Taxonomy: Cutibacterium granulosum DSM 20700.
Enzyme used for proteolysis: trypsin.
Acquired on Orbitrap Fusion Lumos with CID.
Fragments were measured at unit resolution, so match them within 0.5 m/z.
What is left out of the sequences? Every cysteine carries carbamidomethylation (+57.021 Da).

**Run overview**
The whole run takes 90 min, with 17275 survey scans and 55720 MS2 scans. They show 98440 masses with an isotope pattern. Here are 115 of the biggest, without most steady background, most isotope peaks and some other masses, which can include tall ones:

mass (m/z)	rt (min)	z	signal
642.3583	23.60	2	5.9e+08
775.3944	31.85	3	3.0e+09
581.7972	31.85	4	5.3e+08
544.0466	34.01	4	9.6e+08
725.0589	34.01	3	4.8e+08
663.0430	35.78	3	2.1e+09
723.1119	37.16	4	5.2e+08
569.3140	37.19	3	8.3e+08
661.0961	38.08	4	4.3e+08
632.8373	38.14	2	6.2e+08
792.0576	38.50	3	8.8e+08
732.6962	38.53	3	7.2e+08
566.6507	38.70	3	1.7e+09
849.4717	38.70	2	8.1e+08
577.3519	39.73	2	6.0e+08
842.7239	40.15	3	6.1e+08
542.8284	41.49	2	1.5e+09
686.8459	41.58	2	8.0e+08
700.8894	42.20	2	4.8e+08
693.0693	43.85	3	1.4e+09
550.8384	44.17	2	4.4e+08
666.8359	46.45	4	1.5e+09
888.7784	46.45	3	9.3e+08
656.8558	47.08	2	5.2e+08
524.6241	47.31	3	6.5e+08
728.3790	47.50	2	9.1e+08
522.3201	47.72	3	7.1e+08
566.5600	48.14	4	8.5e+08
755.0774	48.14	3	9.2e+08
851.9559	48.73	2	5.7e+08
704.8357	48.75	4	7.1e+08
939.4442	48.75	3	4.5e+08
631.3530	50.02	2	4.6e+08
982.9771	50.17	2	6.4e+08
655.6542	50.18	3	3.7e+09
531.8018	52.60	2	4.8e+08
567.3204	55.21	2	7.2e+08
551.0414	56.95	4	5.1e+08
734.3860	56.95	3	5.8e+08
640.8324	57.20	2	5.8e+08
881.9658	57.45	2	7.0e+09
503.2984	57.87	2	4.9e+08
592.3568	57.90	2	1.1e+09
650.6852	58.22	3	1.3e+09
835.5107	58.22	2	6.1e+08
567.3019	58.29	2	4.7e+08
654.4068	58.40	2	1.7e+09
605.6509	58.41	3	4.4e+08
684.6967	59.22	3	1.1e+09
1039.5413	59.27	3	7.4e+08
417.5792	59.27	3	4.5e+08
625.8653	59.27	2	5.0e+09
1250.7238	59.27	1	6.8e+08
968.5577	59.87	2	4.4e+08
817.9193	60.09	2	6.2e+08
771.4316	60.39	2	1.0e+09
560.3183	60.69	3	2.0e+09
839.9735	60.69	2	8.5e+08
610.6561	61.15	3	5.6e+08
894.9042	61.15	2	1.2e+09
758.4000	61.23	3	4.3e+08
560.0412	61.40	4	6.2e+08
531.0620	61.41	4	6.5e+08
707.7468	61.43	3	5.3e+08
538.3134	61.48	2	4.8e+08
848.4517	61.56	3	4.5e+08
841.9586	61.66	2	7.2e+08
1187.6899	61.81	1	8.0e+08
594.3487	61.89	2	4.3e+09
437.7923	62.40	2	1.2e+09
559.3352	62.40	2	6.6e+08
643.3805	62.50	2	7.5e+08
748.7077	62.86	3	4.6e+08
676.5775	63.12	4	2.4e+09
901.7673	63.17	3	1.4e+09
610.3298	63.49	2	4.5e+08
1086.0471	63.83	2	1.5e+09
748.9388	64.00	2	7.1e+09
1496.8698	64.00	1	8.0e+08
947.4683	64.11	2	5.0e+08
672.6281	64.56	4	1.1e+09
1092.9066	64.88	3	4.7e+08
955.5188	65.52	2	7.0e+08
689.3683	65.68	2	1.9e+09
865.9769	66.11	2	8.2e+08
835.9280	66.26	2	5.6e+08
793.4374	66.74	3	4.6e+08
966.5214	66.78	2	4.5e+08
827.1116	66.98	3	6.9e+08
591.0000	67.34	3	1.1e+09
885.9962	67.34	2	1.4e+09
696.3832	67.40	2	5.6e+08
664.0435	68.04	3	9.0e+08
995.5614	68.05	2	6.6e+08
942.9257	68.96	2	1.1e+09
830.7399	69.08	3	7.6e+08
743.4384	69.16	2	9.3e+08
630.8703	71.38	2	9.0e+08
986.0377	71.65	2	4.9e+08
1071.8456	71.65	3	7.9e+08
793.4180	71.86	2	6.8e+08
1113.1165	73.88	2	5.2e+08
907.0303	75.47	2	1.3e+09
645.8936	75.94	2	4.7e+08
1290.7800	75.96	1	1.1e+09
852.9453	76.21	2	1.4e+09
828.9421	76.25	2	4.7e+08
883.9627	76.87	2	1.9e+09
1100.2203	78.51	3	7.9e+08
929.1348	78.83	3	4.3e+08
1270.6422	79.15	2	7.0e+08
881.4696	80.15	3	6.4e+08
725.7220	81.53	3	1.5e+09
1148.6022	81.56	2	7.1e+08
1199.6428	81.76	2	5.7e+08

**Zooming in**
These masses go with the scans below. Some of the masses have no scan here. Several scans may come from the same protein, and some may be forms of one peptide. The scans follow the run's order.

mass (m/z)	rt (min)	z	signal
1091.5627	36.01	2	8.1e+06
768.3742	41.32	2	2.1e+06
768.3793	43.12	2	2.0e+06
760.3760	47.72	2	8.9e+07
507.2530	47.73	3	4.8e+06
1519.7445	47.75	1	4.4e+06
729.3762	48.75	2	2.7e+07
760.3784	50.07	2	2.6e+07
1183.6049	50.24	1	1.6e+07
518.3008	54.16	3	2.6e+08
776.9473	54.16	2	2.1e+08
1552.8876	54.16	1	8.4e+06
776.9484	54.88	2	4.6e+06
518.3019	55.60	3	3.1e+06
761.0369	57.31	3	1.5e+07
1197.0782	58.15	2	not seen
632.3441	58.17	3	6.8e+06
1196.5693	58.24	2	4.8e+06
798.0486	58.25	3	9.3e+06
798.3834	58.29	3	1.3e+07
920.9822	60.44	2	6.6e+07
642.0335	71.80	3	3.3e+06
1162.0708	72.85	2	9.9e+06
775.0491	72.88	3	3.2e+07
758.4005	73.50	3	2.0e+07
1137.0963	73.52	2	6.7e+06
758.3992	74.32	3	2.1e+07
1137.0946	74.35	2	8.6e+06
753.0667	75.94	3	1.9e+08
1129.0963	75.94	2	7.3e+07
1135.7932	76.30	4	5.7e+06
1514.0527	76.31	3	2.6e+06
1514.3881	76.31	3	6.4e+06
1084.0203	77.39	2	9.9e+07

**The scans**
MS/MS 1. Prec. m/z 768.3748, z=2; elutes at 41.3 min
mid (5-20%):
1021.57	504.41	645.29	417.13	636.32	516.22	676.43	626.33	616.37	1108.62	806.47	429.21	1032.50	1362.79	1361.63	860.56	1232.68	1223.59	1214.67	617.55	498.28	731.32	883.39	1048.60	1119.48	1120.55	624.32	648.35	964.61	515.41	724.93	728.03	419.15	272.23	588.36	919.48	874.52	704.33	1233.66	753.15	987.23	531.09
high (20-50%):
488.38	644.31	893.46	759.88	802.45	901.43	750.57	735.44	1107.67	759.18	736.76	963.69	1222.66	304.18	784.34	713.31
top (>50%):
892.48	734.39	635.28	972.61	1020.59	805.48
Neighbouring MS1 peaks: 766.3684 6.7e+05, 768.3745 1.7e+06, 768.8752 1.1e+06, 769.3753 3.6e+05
Marked peaks: 304.18 [y2 +ER] | 488.38 [y4 +AL] | 635.28 [y5 +M(ox)] | 734.39 [y6 +V] | 805.48 [y7 +A] | 892.48 [y8 +S] | 963.69 [y9 +A] | 1020.59 [y10 +G] | 1107.67 [y11 +S] | 1222.66 [y12 +D] | 676.43 [y13++ +E] | 429.21 [b4] | 516.22 [b5 +S] | 644.31 [b7 +GA] | 731.32 [b8 +S] | 802.45 [b9 +A] | 901.43 [b10 +V] | 1048.60 [b11 +M(ox)] | 1119.48 [b12 +A] | 1232.68 [b13 +L] | 1361.63 [b14 +E] | 874.52 [y8-H2O] | 498.28 [b5-H2O] | 626.33 [b7-H2O] | 713.31 [b8-H2O] | 784.34 [b9-H2O] | 883.39 [b10-H2O] | 1214.67 [b13-H2O] | 616.37 [a7] | 636.32 [y5 13C] | 645.29 [b7 13C] | 735.44 [y6 13C] | 806.47 [y7 13C] | 893.46 [y8 13C] | 964.61 [y9 13C] | 1021.57 [y10 13C] | 1108.62 [y11 13C] | 1223.59 [y12 13C] | 1233.66 [b13 13C] | 1362.79 [b14 13C]
Interpretation: IAEDSGASAVM(ox)ALER
Estimated probability: 99%
Source protein: Pyridoxal 5'-phosphate synthase subunit PdxS (pdxS, A0A9X5R423)

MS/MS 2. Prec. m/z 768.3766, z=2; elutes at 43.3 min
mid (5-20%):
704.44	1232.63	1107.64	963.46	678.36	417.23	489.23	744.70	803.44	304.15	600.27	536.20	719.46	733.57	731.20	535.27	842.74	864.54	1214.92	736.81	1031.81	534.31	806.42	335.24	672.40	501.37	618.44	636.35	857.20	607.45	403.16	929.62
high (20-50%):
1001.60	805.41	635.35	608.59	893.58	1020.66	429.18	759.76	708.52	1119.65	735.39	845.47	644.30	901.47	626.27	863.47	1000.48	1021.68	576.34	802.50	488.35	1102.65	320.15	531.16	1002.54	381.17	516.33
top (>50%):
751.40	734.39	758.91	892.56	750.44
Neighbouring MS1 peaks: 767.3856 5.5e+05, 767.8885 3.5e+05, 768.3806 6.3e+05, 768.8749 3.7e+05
The same precursor as scan 1, but 2 min later. The peaks in common include scan 1's y4, y5, y6, y7, y8, y9, y10 and y11.
Marked peaks: 304.15 [y2 +ER] | 417.23 [y3 +L] | 488.35 [y4 +A] | 635.35 [y5 +M(ox)] | 734.39 [y6 +V] | 805.41 [y7 +A] | 892.56 [y8 +S] | 963.46 [y9 +A] | 1020.66 [y10 +G] | 1107.64 [y11 +S] | 429.18 [b4] | 516.33 [b5 +S] | 644.30 [b7 +GA] | 731.20 [b8 +S] | 802.50 [b9 +A] | 901.47 [b10 +V] | 1119.65 [b12 +M(ox)A] | 1232.63 [b13 +L] | 626.27 [b7-H2O] | 758.91 [p-H2O++] | 636.35 [y5 13C] | 735.39 [y6 13C] | 806.42 [y7 13C] | 893.58 [y8 13C] | 1021.68 [y10 13C]
Interpretation: IAEDSGASAVM(ox)ALER
Estimated probability: 99%
Source protein: Pyridoxal 5'-phosphate synthase subunit PdxS (pdxS, A0A9X5R423)

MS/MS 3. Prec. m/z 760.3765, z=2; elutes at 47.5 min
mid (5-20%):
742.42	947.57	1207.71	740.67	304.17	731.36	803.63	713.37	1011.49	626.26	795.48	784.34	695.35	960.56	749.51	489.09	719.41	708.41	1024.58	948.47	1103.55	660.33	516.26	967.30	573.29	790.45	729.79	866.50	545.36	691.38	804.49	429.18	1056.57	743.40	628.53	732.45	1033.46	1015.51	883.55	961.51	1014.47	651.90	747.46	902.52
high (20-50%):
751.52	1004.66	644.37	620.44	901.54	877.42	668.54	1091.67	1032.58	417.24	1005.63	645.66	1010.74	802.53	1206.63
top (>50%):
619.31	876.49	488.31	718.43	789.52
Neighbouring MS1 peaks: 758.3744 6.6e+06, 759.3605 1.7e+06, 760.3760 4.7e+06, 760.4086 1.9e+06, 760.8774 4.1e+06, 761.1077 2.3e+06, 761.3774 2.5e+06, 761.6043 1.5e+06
Against scan 1, the neutral mass is about 16.00 Da lighter. Recurring here: that scan's b4, b5, b7, b8, b9, b10, y2 and y4. Shifted by that mass: scan 1's b11 to 1032.58, b12 to 1103.55, y5 to 619.31, y6 to 718.43, y7 to 789.52.
Marked peaks: 304.17 [y2 +ER] | 417.24 [y3 +L] | 488.31 [y4 +A] | 619.31 [y5 +M] | 718.43 [y6 +V] | 789.52 [y7 +A] | 876.49 [y8 +S] | 947.57 [y9 +A] | 1004.66 [y10 +G] | 1091.67 [y11 +S] | 1206.63 [y12 +D] | 668.54 [y13++ +E] | 429.18 [b4] | 516.26 [b5 +S] | 573.29 [b6 +G] | 644.37 [b7 +A] | 731.36 [b8 +S] | 802.53 [b9 +A] | 901.54 [b10 +V] | 1032.58 [b11 +M] | 1103.55 [b12 +A] | 626.26 [b7-H2O] | 713.37 [b8-H2O] | 784.34 [b9-H2O] | 883.55 [b10-H2O] | 1014.47 [b11-H2O] | 545.36 [a6] | 751.52 [p-H2O++] | 620.44 [y5 13C] | 719.41 [y6 13C] | 732.45 [b8 13C] | 790.45 [y7 13C] | 877.42 [y8 13C] | 902.52 [b10 13C] | 948.47 [y9 13C] | 1005.63 [y10 13C] | 1033.46 [b11 13C] | 1207.71 [y12 13C]
Interpretation: IAEDSGASAVMALER
Estimated probability: 99%
Source protein: Pyridoxal 5'-phosphate synthase subunit PdxS (pdxS, A0A9X5R423)

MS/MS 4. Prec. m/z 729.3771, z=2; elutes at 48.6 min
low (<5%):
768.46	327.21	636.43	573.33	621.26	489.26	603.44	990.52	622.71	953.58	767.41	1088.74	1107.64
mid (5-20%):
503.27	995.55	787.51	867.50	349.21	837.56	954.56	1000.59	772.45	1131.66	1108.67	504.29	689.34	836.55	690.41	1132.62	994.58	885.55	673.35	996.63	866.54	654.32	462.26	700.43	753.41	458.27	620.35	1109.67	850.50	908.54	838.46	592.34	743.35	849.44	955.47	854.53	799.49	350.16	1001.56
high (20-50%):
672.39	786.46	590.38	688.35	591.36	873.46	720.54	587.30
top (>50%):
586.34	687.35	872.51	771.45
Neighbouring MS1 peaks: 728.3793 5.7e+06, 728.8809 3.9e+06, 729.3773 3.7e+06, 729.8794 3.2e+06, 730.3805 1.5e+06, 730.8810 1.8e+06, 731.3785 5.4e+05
Marked peaks: 489.26 [y4] | 586.34 [y5 +P] | 687.35 [y6 +T] | 786.46 [y7 +V] | 885.55 [y8 +V] | 1000.59 [y9 +D] | 1131.66 [y10 +M] | 327.21 [b4] | 458.27 [b5 +M] | 573.33 [b6 +D] | 672.39 [b7 +V] | 771.45 [b8 +V] | 872.51 [b9 +T] | 768.46 [y7-H2O] | 867.50 [y8-H2O] | 654.32 [b7-H2O] | 753.41 [b8-H2O] | 854.53 [b9-H2O] | 720.54 [p-H2O++] | 587.30 [y5 13C] | 673.35 [b7 13C] | 688.35 [y6 13C] | 772.45 [b8 13C] | 787.51 [y7 13C] | 873.46 [b9 13C] | 1001.56 [y9 13C] | 1132.62 [y10 13C]
Interpretation: GGVIMDVVTPDQAR
Estimated probability: 99%
Source protein: Pyridoxal 5'-phosphate synthase subunit PdxS (pdxS, A0A9X5R423)

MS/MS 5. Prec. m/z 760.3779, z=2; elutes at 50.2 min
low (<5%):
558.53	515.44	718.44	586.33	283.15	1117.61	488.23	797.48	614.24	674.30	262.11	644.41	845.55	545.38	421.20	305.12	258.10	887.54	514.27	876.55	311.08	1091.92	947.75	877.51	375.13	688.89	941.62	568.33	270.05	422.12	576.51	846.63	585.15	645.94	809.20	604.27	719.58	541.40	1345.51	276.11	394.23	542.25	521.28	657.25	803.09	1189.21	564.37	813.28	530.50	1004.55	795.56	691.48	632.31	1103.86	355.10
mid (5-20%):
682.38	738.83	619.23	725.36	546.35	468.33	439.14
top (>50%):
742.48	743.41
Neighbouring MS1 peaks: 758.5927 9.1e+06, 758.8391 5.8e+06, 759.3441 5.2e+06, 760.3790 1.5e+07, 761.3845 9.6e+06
The same precursor as scan 3, but 3 min later. Shared peaks include scan 3's b7, y5 and y6.
Marked peaks: 619.23 [y5] | 718.44 [y6 +V] | 546.35 [y11++] | 644.41 [b7] | 545.38 [a6] | 719.58 [y6 13C]
Interpretation: IAEDSGASAVMALER
Estimated probability: 90%
Source protein: Pyridoxal 5'-phosphate synthase subunit PdxS (pdxS, A0A9X5R423)

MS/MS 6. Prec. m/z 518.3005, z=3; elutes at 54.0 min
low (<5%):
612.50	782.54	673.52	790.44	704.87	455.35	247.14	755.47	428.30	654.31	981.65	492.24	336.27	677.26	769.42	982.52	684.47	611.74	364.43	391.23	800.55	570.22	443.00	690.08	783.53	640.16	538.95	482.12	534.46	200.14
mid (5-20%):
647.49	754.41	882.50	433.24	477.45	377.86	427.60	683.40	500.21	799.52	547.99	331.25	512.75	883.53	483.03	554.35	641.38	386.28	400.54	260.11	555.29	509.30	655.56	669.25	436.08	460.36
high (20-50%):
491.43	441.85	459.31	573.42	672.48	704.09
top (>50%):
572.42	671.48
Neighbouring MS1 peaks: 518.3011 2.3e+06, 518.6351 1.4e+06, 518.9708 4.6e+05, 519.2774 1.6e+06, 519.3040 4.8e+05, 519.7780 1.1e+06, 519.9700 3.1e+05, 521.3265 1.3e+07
Marked peaks: 331.25 [y3 +ALK] | 459.31 [y4 +Q] | 572.42 [y5 +L] | 671.48 [y6 +V] | 336.27 [y6++] | 799.52 [y7 +Q] | 500.21 [y9++ +EA] | 455.35 [b4] | 683.40 [b6 +VE] | 754.41 [b7 +A] | 377.86 [b7++] | 882.50 [b8 +Q] | 441.85 [b8++] | 491.43 [b9++ +V] | 547.99 [b10++ +L] | 647.49 [b12++ +QA] | 704.09 [b13++ +L] | 782.54 [y7-NH3] | 460.36 [y4 13C] | 573.42 [y5 13C] | 672.48 [y6 13C] | 684.47 [b6 13C] | 755.47 [b7 13C] | 783.53 [y7-NH3 13C] | 800.55 [y7 13C] | 883.53 [b8 13C]
Interpretation: IGHFVEAQVLQALK
Estimated probability: 99%
Source protein: Pyridoxal 5'-phosphate synthase subunit PdxS (pdxS, A0A9X5R423)

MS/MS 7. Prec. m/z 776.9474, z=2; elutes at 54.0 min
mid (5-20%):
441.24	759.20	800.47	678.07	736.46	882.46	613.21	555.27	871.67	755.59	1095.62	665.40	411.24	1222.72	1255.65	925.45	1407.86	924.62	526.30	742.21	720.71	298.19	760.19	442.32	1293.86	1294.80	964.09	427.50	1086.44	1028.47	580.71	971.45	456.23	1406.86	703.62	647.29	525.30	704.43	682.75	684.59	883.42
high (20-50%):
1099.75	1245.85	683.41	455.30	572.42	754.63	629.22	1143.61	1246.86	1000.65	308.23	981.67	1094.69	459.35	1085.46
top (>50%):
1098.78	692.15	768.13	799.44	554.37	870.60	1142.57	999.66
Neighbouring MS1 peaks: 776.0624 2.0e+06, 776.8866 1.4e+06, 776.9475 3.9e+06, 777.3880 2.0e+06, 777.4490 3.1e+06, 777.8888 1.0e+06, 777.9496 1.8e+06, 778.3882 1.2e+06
The same neutral mass as scan 6, at another charge and at about the same time. The peaks in common include that scan's b4, b6, b7, b8, b12++, y4, y5 and y7.
Marked peaks: 459.35 [y4] | 572.42 [y5 +L] | 799.44 [y7 +QV] | 870.60 [y8 +A] | 999.66 [y9 +E] | 1098.78 [y10 +V] | 1245.85 [y11 +F] | 692.15 [y12++ +H] | 720.71 [y13++ +G] | 308.23 [b3 +IGH] | 455.30 [b4 +F] | 554.37 [b5 +V] | 683.41 [b6 +E] | 754.63 [b7 +A] | 882.46 [b8 +Q] | 1094.69 [b10 +VL] | 1222.72 [b11 +Q] | 1293.86 [b12 +A] | 647.29 [b12++] | 1406.86 [b13 +L] | 682.75 [y12-H2O++] | 665.40 [b6-H2O] | 736.46 [b7-H2O] | 526.30 [a5] | 981.67 [b9 or y9-H2O] | 768.13 [p-H2O++] | 456.23 [b4 13C] | 555.27 [b5 13C] | 684.59 [b6 13C] | 755.59 [b7 13C] | 800.47 [y7 13C] | 871.67 [y8 13C] | 883.42 [b8 13C] | 1000.65 [y9 13C] | 1095.62 [b10 13C] | 1099.75 [y10 13C] | 1246.86 [y11 13C] | 1294.80 [b12 13C]
Interpretation: IGHFVEAQVLQALK
Estimated probability: 99%
Source protein: Pyridoxal 5'-phosphate synthase subunit PdxS (pdxS, A0A9X5R423)

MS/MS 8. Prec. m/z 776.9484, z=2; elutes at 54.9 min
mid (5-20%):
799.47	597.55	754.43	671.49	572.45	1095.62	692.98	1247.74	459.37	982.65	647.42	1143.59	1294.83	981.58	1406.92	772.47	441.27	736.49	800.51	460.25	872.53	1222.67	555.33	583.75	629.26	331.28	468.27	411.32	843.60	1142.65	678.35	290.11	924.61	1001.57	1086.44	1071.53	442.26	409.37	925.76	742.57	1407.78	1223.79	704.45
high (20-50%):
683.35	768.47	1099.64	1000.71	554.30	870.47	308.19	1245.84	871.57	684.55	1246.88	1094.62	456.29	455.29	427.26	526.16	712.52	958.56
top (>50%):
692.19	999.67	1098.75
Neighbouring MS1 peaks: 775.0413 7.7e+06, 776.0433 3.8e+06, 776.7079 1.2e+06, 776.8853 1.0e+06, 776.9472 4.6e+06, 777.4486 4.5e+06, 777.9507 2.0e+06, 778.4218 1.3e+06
Same precursor as scan 7. Shared peaks include that scan's y4, y5, y7, y8, y9, y10, y11 and y12++.
Marked peaks: 331.28 [y3 +ALK] | 459.37 [y4 +Q] | 572.45 [y5 +L] | 671.49 [y6 +V] | 799.47 [y7 +Q] | 870.47 [y8 +A] | 999.67 [y9 +E] | 1098.75 [y10 +V] | 1245.84 [y11 +F] | 692.19 [y12++ +H] | 308.19 [b3 +IGH] | 455.29 [b4 +F] | 554.30 [b5 +V] | 683.35 [b6 +E] | 754.43 [b7 +A] | 981.58 [b9 +QV] | 1094.62 [b10 +L] | 1222.67 [b11 +Q] | 647.42 [b12++ +A] | 1406.92 [b13 +L] | 441.27 [y4-H2O] | 290.11 [b3-H2O] | 736.49 [b7-H2O] | 427.26 [a4] | 555.33 [b5 13C] | 684.55 [b6 13C] | 800.51 [y7 13C] | 1000.71 [y9 13C] | 1095.62 [b10 13C] | 1099.64 [y10 13C] | 1223.79 [b11 13C] | 1246.88 [y11 13C] | 1407.78 [b13 13C]
Interpretation: IGHFVEAQVLQALK
Estimated probability: 99%
Source protein: Pyridoxal 5'-phosphate synthase subunit PdxS (pdxS, A0A9X5R423)

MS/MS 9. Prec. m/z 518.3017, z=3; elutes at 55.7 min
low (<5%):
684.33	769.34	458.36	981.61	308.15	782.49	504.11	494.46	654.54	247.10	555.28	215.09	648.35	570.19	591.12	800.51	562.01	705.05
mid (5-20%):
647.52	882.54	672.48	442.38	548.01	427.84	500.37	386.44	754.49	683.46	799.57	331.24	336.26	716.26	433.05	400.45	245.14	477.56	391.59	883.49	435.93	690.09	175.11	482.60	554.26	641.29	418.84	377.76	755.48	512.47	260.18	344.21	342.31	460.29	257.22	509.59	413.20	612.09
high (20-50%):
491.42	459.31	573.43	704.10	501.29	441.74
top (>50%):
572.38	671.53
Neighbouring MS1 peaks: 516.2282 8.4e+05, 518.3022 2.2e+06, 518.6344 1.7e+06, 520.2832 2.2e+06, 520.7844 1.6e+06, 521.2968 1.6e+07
Same neutral mass as scan 8, in a different charge state. The peaks in common include scan 8's b7, b9, b12++, y3, y4, y5, y6 and y7.
Marked peaks: 260.18 [y2 +LK] | 331.24 [y3 +A] | 459.31 [y4 +Q] | 572.38 [y5 +L] | 671.53 [y6 +V] | 336.26 [y6++] | 799.57 [y7 +Q] | 400.45 [y7++] | 435.93 [y8++ +A] | 500.37 [y9++ +E] | 308.15 [b3 +IGH] | 683.46 [b6 +FVE] | 342.31 [b6++] | 754.49 [b7 +A] | 377.76 [b7++] | 882.54 [b8 +Q] | 441.74 [b8++] | 981.61 [b9 +V] | 491.42 [b9++] | 548.01 [b10++ +L] | 612.09 [b11++ +Q] | 647.52 [b12++ +A] | 704.10 [b13++ +L] | 654.54 [y6-NH3] | 460.29 [y4 13C] | 573.43 [y5 13C] | 672.48 [y6 13C] | 684.33 [b6 13C] | 755.48 [b7 13C] | 800.51 [y7 13C] | 883.49 [b8 13C]
Interpretation: IGHFVEAQVLQALK
Estimated probability: 99%
Source protein: Pyridoxal 5'-phosphate synthase subunit PdxS (pdxS, A0A9X5R423)

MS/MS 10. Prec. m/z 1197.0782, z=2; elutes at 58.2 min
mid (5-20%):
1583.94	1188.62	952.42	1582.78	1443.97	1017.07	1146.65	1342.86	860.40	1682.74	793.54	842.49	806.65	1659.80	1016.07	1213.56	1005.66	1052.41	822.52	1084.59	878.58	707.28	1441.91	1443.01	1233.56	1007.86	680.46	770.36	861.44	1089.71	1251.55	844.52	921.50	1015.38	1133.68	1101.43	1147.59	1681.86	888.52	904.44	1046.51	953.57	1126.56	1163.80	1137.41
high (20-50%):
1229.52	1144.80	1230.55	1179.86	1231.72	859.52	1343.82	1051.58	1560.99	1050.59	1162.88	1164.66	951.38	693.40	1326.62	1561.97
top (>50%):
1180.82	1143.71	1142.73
Marked peaks: 1046.51 [y9] | 1143.71 [y10 +P] | 1343.82 [y12 +LS] | 822.52 [b7] | 951.38 [b8 +E] | 1050.59 [b9 +V] | 680.46 [y6-NH3] | 842.49 [y7-H2O] | 1126.56 [y10-NH3] | 1144.80 [y10 13C]
Interpretation: VDYIDESEVLSPADYANHIN(deam)K
Estimated probability: 40%
Next best: VDYIDESEVLSPADYAN(deam)HINK (confidence 35%); VDYIDESEVLSPADYANHINK via the M+1 peak (confidence 10%)
Source protein: Pyridoxal 5'-phosphate synthase subunit PdxS (pdxS, A0A9X5R423)

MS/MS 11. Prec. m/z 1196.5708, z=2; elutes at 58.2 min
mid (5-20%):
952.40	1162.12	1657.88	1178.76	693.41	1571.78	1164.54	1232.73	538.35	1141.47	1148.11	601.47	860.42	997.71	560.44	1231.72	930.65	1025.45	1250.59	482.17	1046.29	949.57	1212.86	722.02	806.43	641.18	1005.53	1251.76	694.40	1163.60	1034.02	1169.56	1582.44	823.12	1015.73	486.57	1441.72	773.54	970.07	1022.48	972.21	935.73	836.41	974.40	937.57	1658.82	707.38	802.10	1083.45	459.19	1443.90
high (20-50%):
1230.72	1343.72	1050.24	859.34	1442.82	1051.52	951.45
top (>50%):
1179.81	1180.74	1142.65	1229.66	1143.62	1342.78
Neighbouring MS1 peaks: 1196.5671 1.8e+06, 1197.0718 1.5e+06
Marked peaks: 859.34 [y7] | 974.40 [y8 +D] | 1142.65 [y10 +PA] | 1229.66 [y11 +S] | 1342.78 [y12 +L] | 1441.72 [y13 +V] | 1657.88 [y15 +SE] | 951.45 [b8] | 1163.60 [b10 +VL] | 1250.59 [b11 +S] | 707.38 [a6] | 1022.48 [a9] | 860.42 [y7 13C] | 952.40 [b8 13C] | 1143.62 [y10 13C] | 1230.72 [y11 13C] | 1251.76 [b11 13C] | 1343.72 [y12 13C] | 1658.82 [y15 13C]
Interpretation: VDYIDESEVLSPADYANHINK
Estimated probability: 90%
Source protein: Pyridoxal 5'-phosphate synthase subunit PdxS (pdxS, A0A9X5R423)

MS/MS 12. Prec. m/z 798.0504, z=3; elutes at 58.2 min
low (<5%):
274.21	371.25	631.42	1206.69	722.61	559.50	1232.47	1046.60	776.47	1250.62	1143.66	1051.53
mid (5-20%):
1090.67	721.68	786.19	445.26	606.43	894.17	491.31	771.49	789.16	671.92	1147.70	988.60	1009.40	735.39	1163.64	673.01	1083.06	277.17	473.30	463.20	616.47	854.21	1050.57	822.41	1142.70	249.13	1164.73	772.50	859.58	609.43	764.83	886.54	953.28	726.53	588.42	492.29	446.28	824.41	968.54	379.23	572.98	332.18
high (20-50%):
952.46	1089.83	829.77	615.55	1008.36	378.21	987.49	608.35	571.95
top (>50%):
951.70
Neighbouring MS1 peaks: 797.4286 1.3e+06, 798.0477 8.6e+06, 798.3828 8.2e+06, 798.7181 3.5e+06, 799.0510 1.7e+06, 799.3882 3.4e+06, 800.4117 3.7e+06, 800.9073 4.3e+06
The same neutral mass as scan 11, in a different charge state and at about the same time. Shared peaks include that scan's b10, b11, y7 and y10.
Marked peaks: 859.58 [y7] | 1142.70 [y10 +PAD] | 571.95 [y10++] | 615.55 [y11++ +S] | 671.92 [y12++ +L] | 721.68 [y13++ +V] | 786.19 [y14++ +E] | 829.77 [y15++ +S] | 894.17 [y16++ +E] | 951.70 [y17++ +D] | 1008.36 [y18++ +I] | 1089.83 [y19++ +Y] | 378.21 [b3 +VDY] | 491.31 [b4 +I] | 606.43 [b5 +D] | 735.39 [b6 +E] | 822.41 [b7 +S] | 1050.57 [b9 +EV] | 1163.64 [b10 +L] | 1250.62 [b11 +S] | 608.35 [y5-NH3] | 473.30 [b4-H2O] | 588.42 [b5-H2O] | 379.23 [b3 13C] | 492.29 [b4 13C] | 609.43 [y5-NH3 13C] | 1051.53 [b9 13C] | 1143.66 [y10 13C] | 1164.73 [b10 13C]
Interpretation: VDYIDESEVLSPADYANHINK
Estimated probability: 99%
Source protein: Pyridoxal 5'-phosphate synthase subunit PdxS (pdxS, A0A9X5R423)

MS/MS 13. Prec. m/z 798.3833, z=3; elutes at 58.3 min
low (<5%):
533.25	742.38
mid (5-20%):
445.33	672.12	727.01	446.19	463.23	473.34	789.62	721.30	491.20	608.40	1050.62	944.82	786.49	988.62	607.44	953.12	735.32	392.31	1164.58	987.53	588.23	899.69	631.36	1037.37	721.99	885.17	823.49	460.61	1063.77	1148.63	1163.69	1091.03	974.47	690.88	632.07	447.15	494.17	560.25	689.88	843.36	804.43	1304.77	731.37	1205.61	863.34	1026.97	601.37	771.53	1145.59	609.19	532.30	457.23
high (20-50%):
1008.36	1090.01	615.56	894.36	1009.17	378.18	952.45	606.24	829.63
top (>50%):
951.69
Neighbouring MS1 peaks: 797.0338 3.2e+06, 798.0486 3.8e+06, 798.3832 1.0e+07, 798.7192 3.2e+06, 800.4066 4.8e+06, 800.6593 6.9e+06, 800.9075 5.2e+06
Marked peaks: 974.47 [y8] | 615.56 [y11++ +SPA] | 672.12 [y12++ +L] | 721.30 [y13++ +V] | 829.63 [y15++ +SE] | 894.36 [y16++ +E] | 951.69 [y17++ +D] | 1008.36 [y18++ +I] | 1090.01 [y19++ +Y] | 727.01 [y19+++] | 378.18 [b3 +VDY] | 491.20 [b4 +I] | 606.24 [b5 +D] | 735.32 [b6 +E] | 1050.62 [b9 +SEV] | 1163.69 [b10 +L] | 608.40 [y5-NH3] | 473.34 [b4-H2O] | 588.23 [b5-H2O] | 804.43 [b7-H2O] | 1145.59 [b10-H2O] | 463.23 [a4]
Interpretation: VDYIDESEVLSPADYANHINK via the M+1 peak
Estimated probability: 40%
Next best: VDYIDESEVLSPADYANHIN(deam)K (confidence 25%); VDYIDESEVLSPADYAN(deam)HINK (confidence 20%)
Source protein: Pyridoxal 5'-phosphate synthase subunit PdxS (pdxS, A0A9X5R423)

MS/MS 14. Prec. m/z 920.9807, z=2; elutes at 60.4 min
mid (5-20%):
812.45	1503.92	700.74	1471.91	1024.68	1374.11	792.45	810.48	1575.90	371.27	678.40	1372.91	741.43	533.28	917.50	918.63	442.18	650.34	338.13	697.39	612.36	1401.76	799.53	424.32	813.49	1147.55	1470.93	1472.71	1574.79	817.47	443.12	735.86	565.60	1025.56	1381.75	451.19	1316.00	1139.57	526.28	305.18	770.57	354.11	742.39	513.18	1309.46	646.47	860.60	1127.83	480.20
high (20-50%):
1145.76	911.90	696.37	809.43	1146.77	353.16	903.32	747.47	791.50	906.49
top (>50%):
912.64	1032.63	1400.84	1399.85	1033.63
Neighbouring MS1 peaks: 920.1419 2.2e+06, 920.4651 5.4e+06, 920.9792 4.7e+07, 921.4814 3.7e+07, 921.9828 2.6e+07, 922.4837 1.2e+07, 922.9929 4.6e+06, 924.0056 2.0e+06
Marked peaks: 305.18 [y3 +TGK] | 612.36 [y6 +VAH] | 741.43 [y7 +E] | 812.45 [y8 +A] | 1024.68 [y10 +LV] | 1139.57 [y11 +D] | 1399.85 [y13 +PY] | 700.74 [y13++] | 1470.93 [y14 +A] | 735.86 [y14++] | 371.27 [b3 +ELQ] | 817.47 [b7] | 353.16 [b3-H2O] | 799.53 [b7-H2O] | 424.32 [b4-H2O or y4-H2O] | 442.18 [y4 or b4] | 911.90 [p-H2O++] | 354.11 [b3-H2O 13C] | 742.39 [y7 13C] | 813.49 [y8 13C] | 1025.56 [y10 13C] | 1400.84 [y13 13C]
Interpretation: ELQAPYDLVAEVAHTGK
Estimated probability: 99%
Source protein: Pyridoxal 5'-phosphate synthase subunit PdxS (pdxS, A0A9X5R423)

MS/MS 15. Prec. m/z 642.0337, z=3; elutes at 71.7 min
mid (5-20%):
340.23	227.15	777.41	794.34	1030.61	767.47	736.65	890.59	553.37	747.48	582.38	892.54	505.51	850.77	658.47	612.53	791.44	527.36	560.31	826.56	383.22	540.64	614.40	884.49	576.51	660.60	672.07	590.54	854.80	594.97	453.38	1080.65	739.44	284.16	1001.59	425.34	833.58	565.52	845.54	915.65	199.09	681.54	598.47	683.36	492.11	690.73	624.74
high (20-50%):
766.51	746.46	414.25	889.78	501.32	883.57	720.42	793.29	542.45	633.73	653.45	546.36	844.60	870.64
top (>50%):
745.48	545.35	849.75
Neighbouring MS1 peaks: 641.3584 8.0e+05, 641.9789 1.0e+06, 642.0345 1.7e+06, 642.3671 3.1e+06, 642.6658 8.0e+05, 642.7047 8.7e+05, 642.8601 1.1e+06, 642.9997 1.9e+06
Marked peaks: 545.35 [y5] | 658.47 [y6 +I] | 745.48 [y7 +S] | 844.60 [y8 +V] | 915.65 [y9 +A] | 1030.61 [y10 +D] | 672.07 [y13++ +AIK] | 736.65 [y14++ +E] | 793.29 [y15++ +I] | 849.75 [y16++ +L] | 227.15 [b2 +PE] | 340.23 [b3 +L] | 453.38 [b4 +I] | 582.38 [b5 +E] | 653.45 [b6 +A] | 766.51 [b7 +I] | 505.51 [b9++ +KD] | 1080.65 [b10 +A] | 590.54 [b11++ +V] | 690.73 [b13++ +SI] | 889.78 [b17++] | 527.36 [y5-H2O] | 826.56 [y8-H2O] | 681.54 [b13-H2O++] | 199.09 [a2] | 425.34 [a4] | 546.36 [y5 13C] | 746.46 [y7 13C] | 767.47 [b7 13C] | 845.54 [y8 13C]
Interpretation: PELIEAIKDAVSIPVMAK
Estimated probability: 99%
Source protein: Pyridoxal 5'-phosphate synthase subunit PdxS (pdxS, A0A9X5R423)

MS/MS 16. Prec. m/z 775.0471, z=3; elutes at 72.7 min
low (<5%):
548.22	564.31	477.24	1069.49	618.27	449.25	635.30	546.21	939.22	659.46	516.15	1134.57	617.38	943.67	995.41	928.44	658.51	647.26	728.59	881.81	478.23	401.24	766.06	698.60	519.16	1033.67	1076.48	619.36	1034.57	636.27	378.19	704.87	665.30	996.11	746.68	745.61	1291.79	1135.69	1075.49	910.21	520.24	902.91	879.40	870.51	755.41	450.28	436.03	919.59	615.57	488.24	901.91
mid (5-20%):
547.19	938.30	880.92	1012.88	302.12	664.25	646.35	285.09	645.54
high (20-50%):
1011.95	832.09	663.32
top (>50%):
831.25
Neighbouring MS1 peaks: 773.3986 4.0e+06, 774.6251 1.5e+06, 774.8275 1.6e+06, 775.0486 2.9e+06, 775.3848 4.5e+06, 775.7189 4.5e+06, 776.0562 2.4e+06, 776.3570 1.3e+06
Marked peaks: 928.44 [y8] | 659.46 [y12++] | 831.25 [y15++ +PFV] | 880.92 [y16++ +V] | 938.30 [y17++ +D] | 1011.95 [y18++ +F] | 302.12 [b2 +WD] | 449.25 [b3 +F] | 564.31 [b4 +D] | 663.32 [b5 +V] | 698.60 [b12++] | 546.21 [b4-H2O] | 547.19 [b4-NH3] | 635.30 [a5] | 450.28 [b3 13C] | 548.22 [b4-NH3 13C] | 664.25 [b5 13C]
Interpretation: WDFDVPFVCGATNLGEALRR
Estimated probability: 90%
Source protein: Pyridoxal 5'-phosphate synthase subunit PdxS (pdxS, A0A9X5R423)

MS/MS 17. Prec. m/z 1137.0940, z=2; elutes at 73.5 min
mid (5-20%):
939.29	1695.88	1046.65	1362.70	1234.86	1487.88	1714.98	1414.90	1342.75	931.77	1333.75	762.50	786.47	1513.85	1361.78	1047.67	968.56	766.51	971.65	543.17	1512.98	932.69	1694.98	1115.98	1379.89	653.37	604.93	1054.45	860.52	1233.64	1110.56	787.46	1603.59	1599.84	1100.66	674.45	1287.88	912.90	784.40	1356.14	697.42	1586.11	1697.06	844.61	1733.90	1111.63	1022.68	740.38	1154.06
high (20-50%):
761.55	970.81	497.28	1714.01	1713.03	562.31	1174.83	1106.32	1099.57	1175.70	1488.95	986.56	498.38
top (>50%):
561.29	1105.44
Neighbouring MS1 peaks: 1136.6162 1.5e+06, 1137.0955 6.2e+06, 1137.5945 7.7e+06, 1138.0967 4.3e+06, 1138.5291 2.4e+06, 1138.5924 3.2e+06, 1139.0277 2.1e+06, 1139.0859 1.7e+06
Marked peaks: 561.29 [y5] | 674.45 [y6 +I] | 761.55 [y7 +S] | 860.52 [y8 +V] | 931.77 [y9 +A] | 1046.65 [y10 +D] | 1174.83 [y11 +K] | 1287.88 [y12 +I] | 1487.88 [y14 +EA] | 970.81 [y18++] | 786.47 [b7] | 986.56 [b9 +EA] | 1099.57 [b10 +I] | 1342.75 [b12 +KD] | 1512.98 [b14 +AV] | 1599.84 [b15 +S] | 1713.03 [b16 +I] | 968.56 [b9-H2O] | 1694.98 [b16-H2O] | 562.31 [y5 13C] | 762.50 [y7 13C] | 932.69 [y9 13C] | 1047.67 [y10 13C] | 1100.66 [b10 13C] | 1175.70 [y11 13C]
Interpretation: MSDPELIEAIKDAVSIPVM(ox)AK
Estimated probability: 99%
Source protein: Pyridoxal 5'-phosphate synthase subunit PdxS (pdxS, A0A9X5R423)

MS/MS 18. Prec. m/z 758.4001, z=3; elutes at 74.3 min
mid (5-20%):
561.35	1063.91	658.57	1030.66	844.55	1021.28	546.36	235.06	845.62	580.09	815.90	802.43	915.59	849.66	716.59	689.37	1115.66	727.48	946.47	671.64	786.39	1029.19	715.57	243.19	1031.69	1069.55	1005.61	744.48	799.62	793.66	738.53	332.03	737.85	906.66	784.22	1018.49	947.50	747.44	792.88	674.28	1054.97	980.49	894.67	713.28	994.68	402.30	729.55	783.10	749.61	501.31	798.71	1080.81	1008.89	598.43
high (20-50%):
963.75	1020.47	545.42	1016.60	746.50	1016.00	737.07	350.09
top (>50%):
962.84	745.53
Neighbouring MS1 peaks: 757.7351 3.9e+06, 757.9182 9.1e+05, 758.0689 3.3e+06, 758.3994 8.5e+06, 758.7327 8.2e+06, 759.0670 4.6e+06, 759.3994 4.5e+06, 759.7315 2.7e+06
Against scan 15, this peptide measures about 349.10 Da heavier. The peaks in common include that scan's y5, y6, y7, y8, y9, y10 and y16++. Moved by the same mass: that scan's b3 to 689.37 (b6 here), b4 to 802.43 (b7 here), b7 to 1115.66 (b10 here).
Marked peaks: 545.42 [y5] | 658.57 [y6 +I] | 745.53 [y7 +S] | 844.55 [y8 +V] | 915.59 [y9 +A] | 1030.66 [y10 +D] | 580.09 [y11++ +K] | 849.66 [y16++] | 962.84 [y18++ +PE] | 1020.47 [y19++ +D] | 235.06 [b2 +M(ox)S] | 350.09 [b3 +D] | 689.37 [b6 +PEL] | 802.43 [b7 +I] | 1115.66 [b10 +EAI] | 715.57 [b13++ +KDA] | 727.48 [y7-H2O or y14-H2O++] | 1063.91 [y20++ or b20++] | 546.36 [y5 13C] | 746.50 [y7 13C] | 1031.69 [y10 13C]
Interpretation: M(ox)SDPELIEAIKDAVSIPVMAK
Estimated probability: 99%
Source protein: Pyridoxal 5'-phosphate synthase subunit PdxS (pdxS, A0A9X5R423)

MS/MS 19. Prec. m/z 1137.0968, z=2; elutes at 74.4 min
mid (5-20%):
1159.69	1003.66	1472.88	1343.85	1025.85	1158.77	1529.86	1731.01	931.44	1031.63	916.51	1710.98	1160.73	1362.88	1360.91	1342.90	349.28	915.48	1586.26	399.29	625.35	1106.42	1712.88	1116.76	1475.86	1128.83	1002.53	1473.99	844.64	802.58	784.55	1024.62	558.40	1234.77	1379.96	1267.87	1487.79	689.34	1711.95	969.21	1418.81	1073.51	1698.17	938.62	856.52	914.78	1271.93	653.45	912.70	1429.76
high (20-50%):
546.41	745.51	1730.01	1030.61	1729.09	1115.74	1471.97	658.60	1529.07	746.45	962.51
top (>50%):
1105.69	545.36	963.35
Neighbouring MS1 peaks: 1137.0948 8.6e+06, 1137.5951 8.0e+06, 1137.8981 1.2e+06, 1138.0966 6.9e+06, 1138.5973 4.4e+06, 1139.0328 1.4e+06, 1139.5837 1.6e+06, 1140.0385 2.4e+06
Same neutral mass as scan 18, in a different charge state and at about the same time. Shared peaks include that scan's b7, b10, y5, y6, y7, y8, y9 and y10.
Marked peaks: 349.28 [y3 +MAK] | 545.36 [y5 +PV] | 658.60 [y6 +I] | 745.51 [y7 +S] | 844.64 [y8 +V] | 915.48 [y9 +A] | 1030.61 [y10 +D] | 1158.77 [y11 +K] | 1271.93 [y12 +I] | 1342.90 [y13 +A] | 1471.97 [y14 +E] | 1698.17 [y16 +LI] | 689.34 [b6] | 802.58 [b7 +I] | 931.44 [b8 +E] | 1002.53 [b9 +A] | 1115.74 [b10 +I] | 1429.76 [b13 +KDA] | 1529.07 [b14 +V] | 1729.09 [b16 +SI] | 558.40 [b5-H2O] | 784.55 [b7-H2O] | 1710.98 [b16-H2O] | 546.41 [y5 13C] | 746.45 [y7 13C] | 1031.63 [y10 13C] | 1116.76 [b10 13C] | 1472.88 [y14 13C] | 1730.01 [b16 13C]
Interpretation: M(ox)SDPELIEAIKDAVSIPVMAK
Estimated probability: 99%
Source protein: Pyridoxal 5'-phosphate synthase subunit PdxS (pdxS, A0A9X5R423)

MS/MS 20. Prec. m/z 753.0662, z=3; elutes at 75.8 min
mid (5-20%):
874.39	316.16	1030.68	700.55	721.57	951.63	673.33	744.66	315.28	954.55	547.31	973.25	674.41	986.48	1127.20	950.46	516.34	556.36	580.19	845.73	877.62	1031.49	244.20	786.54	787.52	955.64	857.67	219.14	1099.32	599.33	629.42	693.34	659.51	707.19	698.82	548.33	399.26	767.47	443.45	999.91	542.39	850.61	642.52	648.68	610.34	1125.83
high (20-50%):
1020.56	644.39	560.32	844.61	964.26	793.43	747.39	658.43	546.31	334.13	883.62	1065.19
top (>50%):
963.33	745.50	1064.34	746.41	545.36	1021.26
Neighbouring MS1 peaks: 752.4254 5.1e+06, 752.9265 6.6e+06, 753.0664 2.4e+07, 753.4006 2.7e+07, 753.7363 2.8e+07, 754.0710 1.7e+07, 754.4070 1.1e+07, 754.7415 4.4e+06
Relative to scan 17, the neutral mass is about 16.00 Da lighter. The peaks in common include that scan's b7 and b9. Shifted by that mass: scan 17's y5 to 545.36, y6 to 658.43, y7 to 745.50, y8 to 844.61, y10 to 1030.68.
Marked peaks: 545.36 [y5] | 658.43 [y6 +I] | 745.50 [y7 +S] | 844.61 [y8 +V] | 1030.68 [y10 +DA] | 580.19 [y11++ +K] | 642.52 [y18+++] | 219.14 [b2 +MS] | 334.13 [b3 +D] | 560.32 [b5 +PE] | 673.33 [b6 +L] | 786.54 [b7 +I] | 986.48 [b9 +EA] | 316.16 [b3-H2O] | 1020.56 [b19++ or y19++] | 546.31 [y5 13C] | 659.51 [y6 13C] | 845.73 [y8 13C] | 1031.49 [y10 13C]
Interpretation: MSDPELIEAIKDAVSIPVMAK
Estimated probability: 99%
Source protein: Pyridoxal 5'-phosphate synthase subunit PdxS (pdxS, A0A9X5R423)

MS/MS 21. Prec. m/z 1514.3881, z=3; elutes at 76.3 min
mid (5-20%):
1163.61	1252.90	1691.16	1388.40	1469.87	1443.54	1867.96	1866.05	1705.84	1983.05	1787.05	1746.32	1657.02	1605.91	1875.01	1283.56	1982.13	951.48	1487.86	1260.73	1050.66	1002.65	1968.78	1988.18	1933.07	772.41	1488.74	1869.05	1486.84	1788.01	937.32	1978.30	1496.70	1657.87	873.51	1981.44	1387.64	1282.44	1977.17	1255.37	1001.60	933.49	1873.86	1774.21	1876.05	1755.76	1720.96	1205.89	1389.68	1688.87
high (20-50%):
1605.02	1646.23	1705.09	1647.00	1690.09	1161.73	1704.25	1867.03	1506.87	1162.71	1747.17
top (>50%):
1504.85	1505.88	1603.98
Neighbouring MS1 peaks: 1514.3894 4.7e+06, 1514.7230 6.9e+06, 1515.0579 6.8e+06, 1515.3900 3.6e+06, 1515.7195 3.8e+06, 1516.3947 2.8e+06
Marked peaks: 772.41 [y7] | 873.51 [y8 +T] | 1001.60 [y10 +GA] | 1161.73 [y11 +C] | 1260.73 [y12 +V] | 1504.85 [y14 +PF] | 1603.98 [y15 +V] | 1866.05 [y17 +FD] | 1205.89 [y21++] | 1387.64 [y24++ +NHI] | 1646.23 [y29++] | 1690.09 [y30++ +S] | 1746.32 [y31++ +L] | 1968.78 [y35++] | 951.48 [b8] | 1050.66 [b9 +V] | 1469.87 [b25++] | 1486.84 [y14-H2O] | 1487.86 [y14-NH3] | 1787.05 [y32-H2O++] | 933.49 [b8-H2O or y17++] | 1162.71 [y11 13C] | 1488.74 [y14-NH3 13C] | 1505.88 [y14 13C] | 1605.02 [y15 13C]
Interpretation: VDYIDESEVLSPADYANHIN(deam)KWDFDVPFVCGATNLGEALR
Estimated probability: 40%
Next best: VDYIDESEVLSPADYAN(deam)HINKWDFDVPFVCGATNLGEALR (confidence 35%)
Source protein: Pyridoxal 5'-phosphate synthase subunit PdxS (pdxS, A0A9X5R423), if the peptide is right

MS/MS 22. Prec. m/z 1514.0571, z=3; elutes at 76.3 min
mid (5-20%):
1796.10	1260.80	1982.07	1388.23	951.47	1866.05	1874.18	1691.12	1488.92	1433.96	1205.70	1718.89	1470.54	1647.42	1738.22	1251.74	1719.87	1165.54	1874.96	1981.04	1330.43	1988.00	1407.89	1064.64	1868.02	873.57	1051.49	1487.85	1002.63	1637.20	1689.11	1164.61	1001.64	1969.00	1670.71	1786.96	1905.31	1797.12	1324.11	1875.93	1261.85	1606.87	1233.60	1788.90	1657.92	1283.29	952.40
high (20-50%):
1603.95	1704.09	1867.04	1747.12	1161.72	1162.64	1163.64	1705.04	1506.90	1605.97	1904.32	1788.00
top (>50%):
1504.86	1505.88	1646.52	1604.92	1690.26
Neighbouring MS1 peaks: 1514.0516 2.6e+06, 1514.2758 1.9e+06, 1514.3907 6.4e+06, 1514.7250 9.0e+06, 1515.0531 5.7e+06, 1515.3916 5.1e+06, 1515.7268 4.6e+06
Marked peaks: 873.57 [y8] | 1001.64 [y10 +GA] | 1161.72 [y11 +C] | 1260.80 [y12 +V] | 1407.89 [y13 +F] | 1504.86 [y14 +P] | 1603.95 [y15 +V] | 1718.89 [y16 +D] | 1866.05 [y17 +F] | 1981.04 [y18 +D] | 1330.43 [y23++] | 951.47 [b8] | 1690.26 [b29++] | 1487.85 [y14-NH3] | 1233.60 [b11-NH3] | 952.40 [b8 13C] | 1505.88 [y14 13C] | 1719.87 [y16 13C] | 1982.07 [y18 13C]
Interpretation: VDYIDESEVLSPADYANHINKWDFDVPFVCGATNLGEALR
Estimated probability: 90%
Source protein: Pyridoxal 5'-phosphate synthase subunit PdxS (pdxS, A0A9X5R423)

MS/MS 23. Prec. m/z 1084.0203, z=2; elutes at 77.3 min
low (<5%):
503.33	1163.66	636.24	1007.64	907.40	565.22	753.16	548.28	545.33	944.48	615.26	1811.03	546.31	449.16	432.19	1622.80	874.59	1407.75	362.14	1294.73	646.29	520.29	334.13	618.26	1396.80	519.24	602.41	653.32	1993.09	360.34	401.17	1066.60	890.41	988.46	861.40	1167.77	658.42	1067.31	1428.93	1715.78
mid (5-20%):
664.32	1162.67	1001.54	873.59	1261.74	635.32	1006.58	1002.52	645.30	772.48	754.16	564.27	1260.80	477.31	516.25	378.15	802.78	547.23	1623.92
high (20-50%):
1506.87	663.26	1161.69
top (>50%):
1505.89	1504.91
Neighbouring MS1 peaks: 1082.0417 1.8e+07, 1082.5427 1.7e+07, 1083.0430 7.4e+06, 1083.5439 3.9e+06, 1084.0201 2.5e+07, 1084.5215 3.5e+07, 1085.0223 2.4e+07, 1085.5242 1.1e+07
Against scan 16, the neutral mass is about 156.09 Da lighter. Recurring here: scan 16's b3, b4 and b5. Moved by the same mass, divided by the ion's charge: scan 16's y8 to 772.48 (y7 here), y15++ to 753.16 (y14++ here), y16++ to 802.78 (y15++ here).
Marked peaks: 545.33 [y5] | 658.42 [y6 +L] | 772.48 [y7 +N] | 873.59 [y8 +T] | 944.48 [y9 +A] | 1001.54 [y10 +G] | 1161.69 [y11 +C] | 1260.80 [y12 +V] | 1407.75 [y13 +F] | 1504.91 [y14 +P] | 753.16 [y14++] | 802.78 [y15++ +V] | 449.16 [b3 +WDF] | 564.27 [b4 +D] | 663.26 [b5 +V] | 907.40 [b7 +PF] | 1006.58 [b8 +V] | 1294.73 [b11 +CGA] | 1622.80 [b14 +TNL] | 1993.09 [b18] | 645.30 [b5-H2O] | 988.46 [b8-H2O] | 635.32 [a5] | 646.29 [b5-H2O 13C] | 664.32 [b5 13C] | 874.59 [y8 13C] | 1002.52 [y10 13C] | 1007.64 [b8 13C] | 1162.67 [y11 13C]
Interpretation: WDFDVPFVCGATNLGEALR
Estimated probability: 99%
Source protein: Pyridoxal 5'-phosphate synthase subunit PdxS (pdxS, A0A9X5R423)

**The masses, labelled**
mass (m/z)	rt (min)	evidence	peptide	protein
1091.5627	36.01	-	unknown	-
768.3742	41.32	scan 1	IAEDSGASAVM(ox)ALER	pdxS
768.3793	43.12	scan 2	IAEDSGASAVM(ox)ALER	pdxS
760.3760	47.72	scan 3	IAEDSGASAVMALER	pdxS
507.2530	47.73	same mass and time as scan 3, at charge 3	IAEDSGASAVMALER	pdxS
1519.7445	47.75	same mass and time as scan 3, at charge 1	IAEDSGASAVMALER	pdxS
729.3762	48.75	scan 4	GGVIMDVVTPDQAR	pdxS
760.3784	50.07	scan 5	IAEDSGASAVMALER	pdxS
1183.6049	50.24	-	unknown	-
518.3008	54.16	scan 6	IGHFVEAQVLQALK	pdxS
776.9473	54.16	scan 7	IGHFVEAQVLQALK	pdxS
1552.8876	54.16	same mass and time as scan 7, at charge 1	IGHFVEAQVLQALK	pdxS
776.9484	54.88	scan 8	IGHFVEAQVLQALK	pdxS
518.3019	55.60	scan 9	IGHFVEAQVLQALK	pdxS
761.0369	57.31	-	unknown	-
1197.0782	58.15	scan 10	VDYIDESEVLSPADYANHIN(deam)K (uncertain)	pdxS
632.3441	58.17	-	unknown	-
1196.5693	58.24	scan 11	VDYIDESEVLSPADYANHINK	pdxS
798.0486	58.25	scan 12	VDYIDESEVLSPADYANHINK	pdxS
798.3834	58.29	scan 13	VDYIDESEVLSPADYANHINK via the M+1 peak (uncertain)	pdxS
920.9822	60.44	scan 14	ELQAPYDLVAEVAHTGK	pdxS
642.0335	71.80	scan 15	PELIEAIKDAVSIPVMAK	pdxS
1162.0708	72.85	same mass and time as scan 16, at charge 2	WDFDVPFVCGATNLGEALRR	pdxS
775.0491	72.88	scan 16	WDFDVPFVCGATNLGEALRR	pdxS
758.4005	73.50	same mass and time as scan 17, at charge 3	MSDPELIEAIKDAVSIPVM(ox)AK	pdxS
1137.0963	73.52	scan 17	MSDPELIEAIKDAVSIPVM(ox)AK	pdxS
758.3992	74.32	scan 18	M(ox)SDPELIEAIKDAVSIPVMAK	pdxS
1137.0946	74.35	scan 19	M(ox)SDPELIEAIKDAVSIPVMAK	pdxS
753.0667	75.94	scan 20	MSDPELIEAIKDAVSIPVMAK	pdxS
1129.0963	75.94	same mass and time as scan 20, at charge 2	MSDPELIEAIKDAVSIPVMAK	pdxS
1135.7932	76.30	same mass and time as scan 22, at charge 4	VDYIDESEVLSPADYANHINKWDFDVPFVCGATNLGEALR	pdxS
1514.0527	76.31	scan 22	VDYIDESEVLSPADYANHINKWDFDVPFVCGATNLGEALR	pdxS
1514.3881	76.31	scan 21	VDYIDESEVLSPADYANHIN(deam)KWDFDVPFVCGATNLGEALR (only a guess)	pdxS, if the peptide is right
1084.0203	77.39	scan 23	WDFDVPFVCGATNLGEALR	pdxS

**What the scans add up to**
- Scans 1, 2, 3, 4, 5, 6, 7, 8, 9, 10, 11, 12, 13, 14, 15, 16, 17, 18, 19, 20, 22 and 23: 10 peptides of Pyridoxal 5'-phosphate synthase subunit PdxS (pdxS, A0A9X5R423). These scans cover residues 30-58, 72-92, 95-149 and 199-215 of its 305 residues. Scan 21 may belong here too.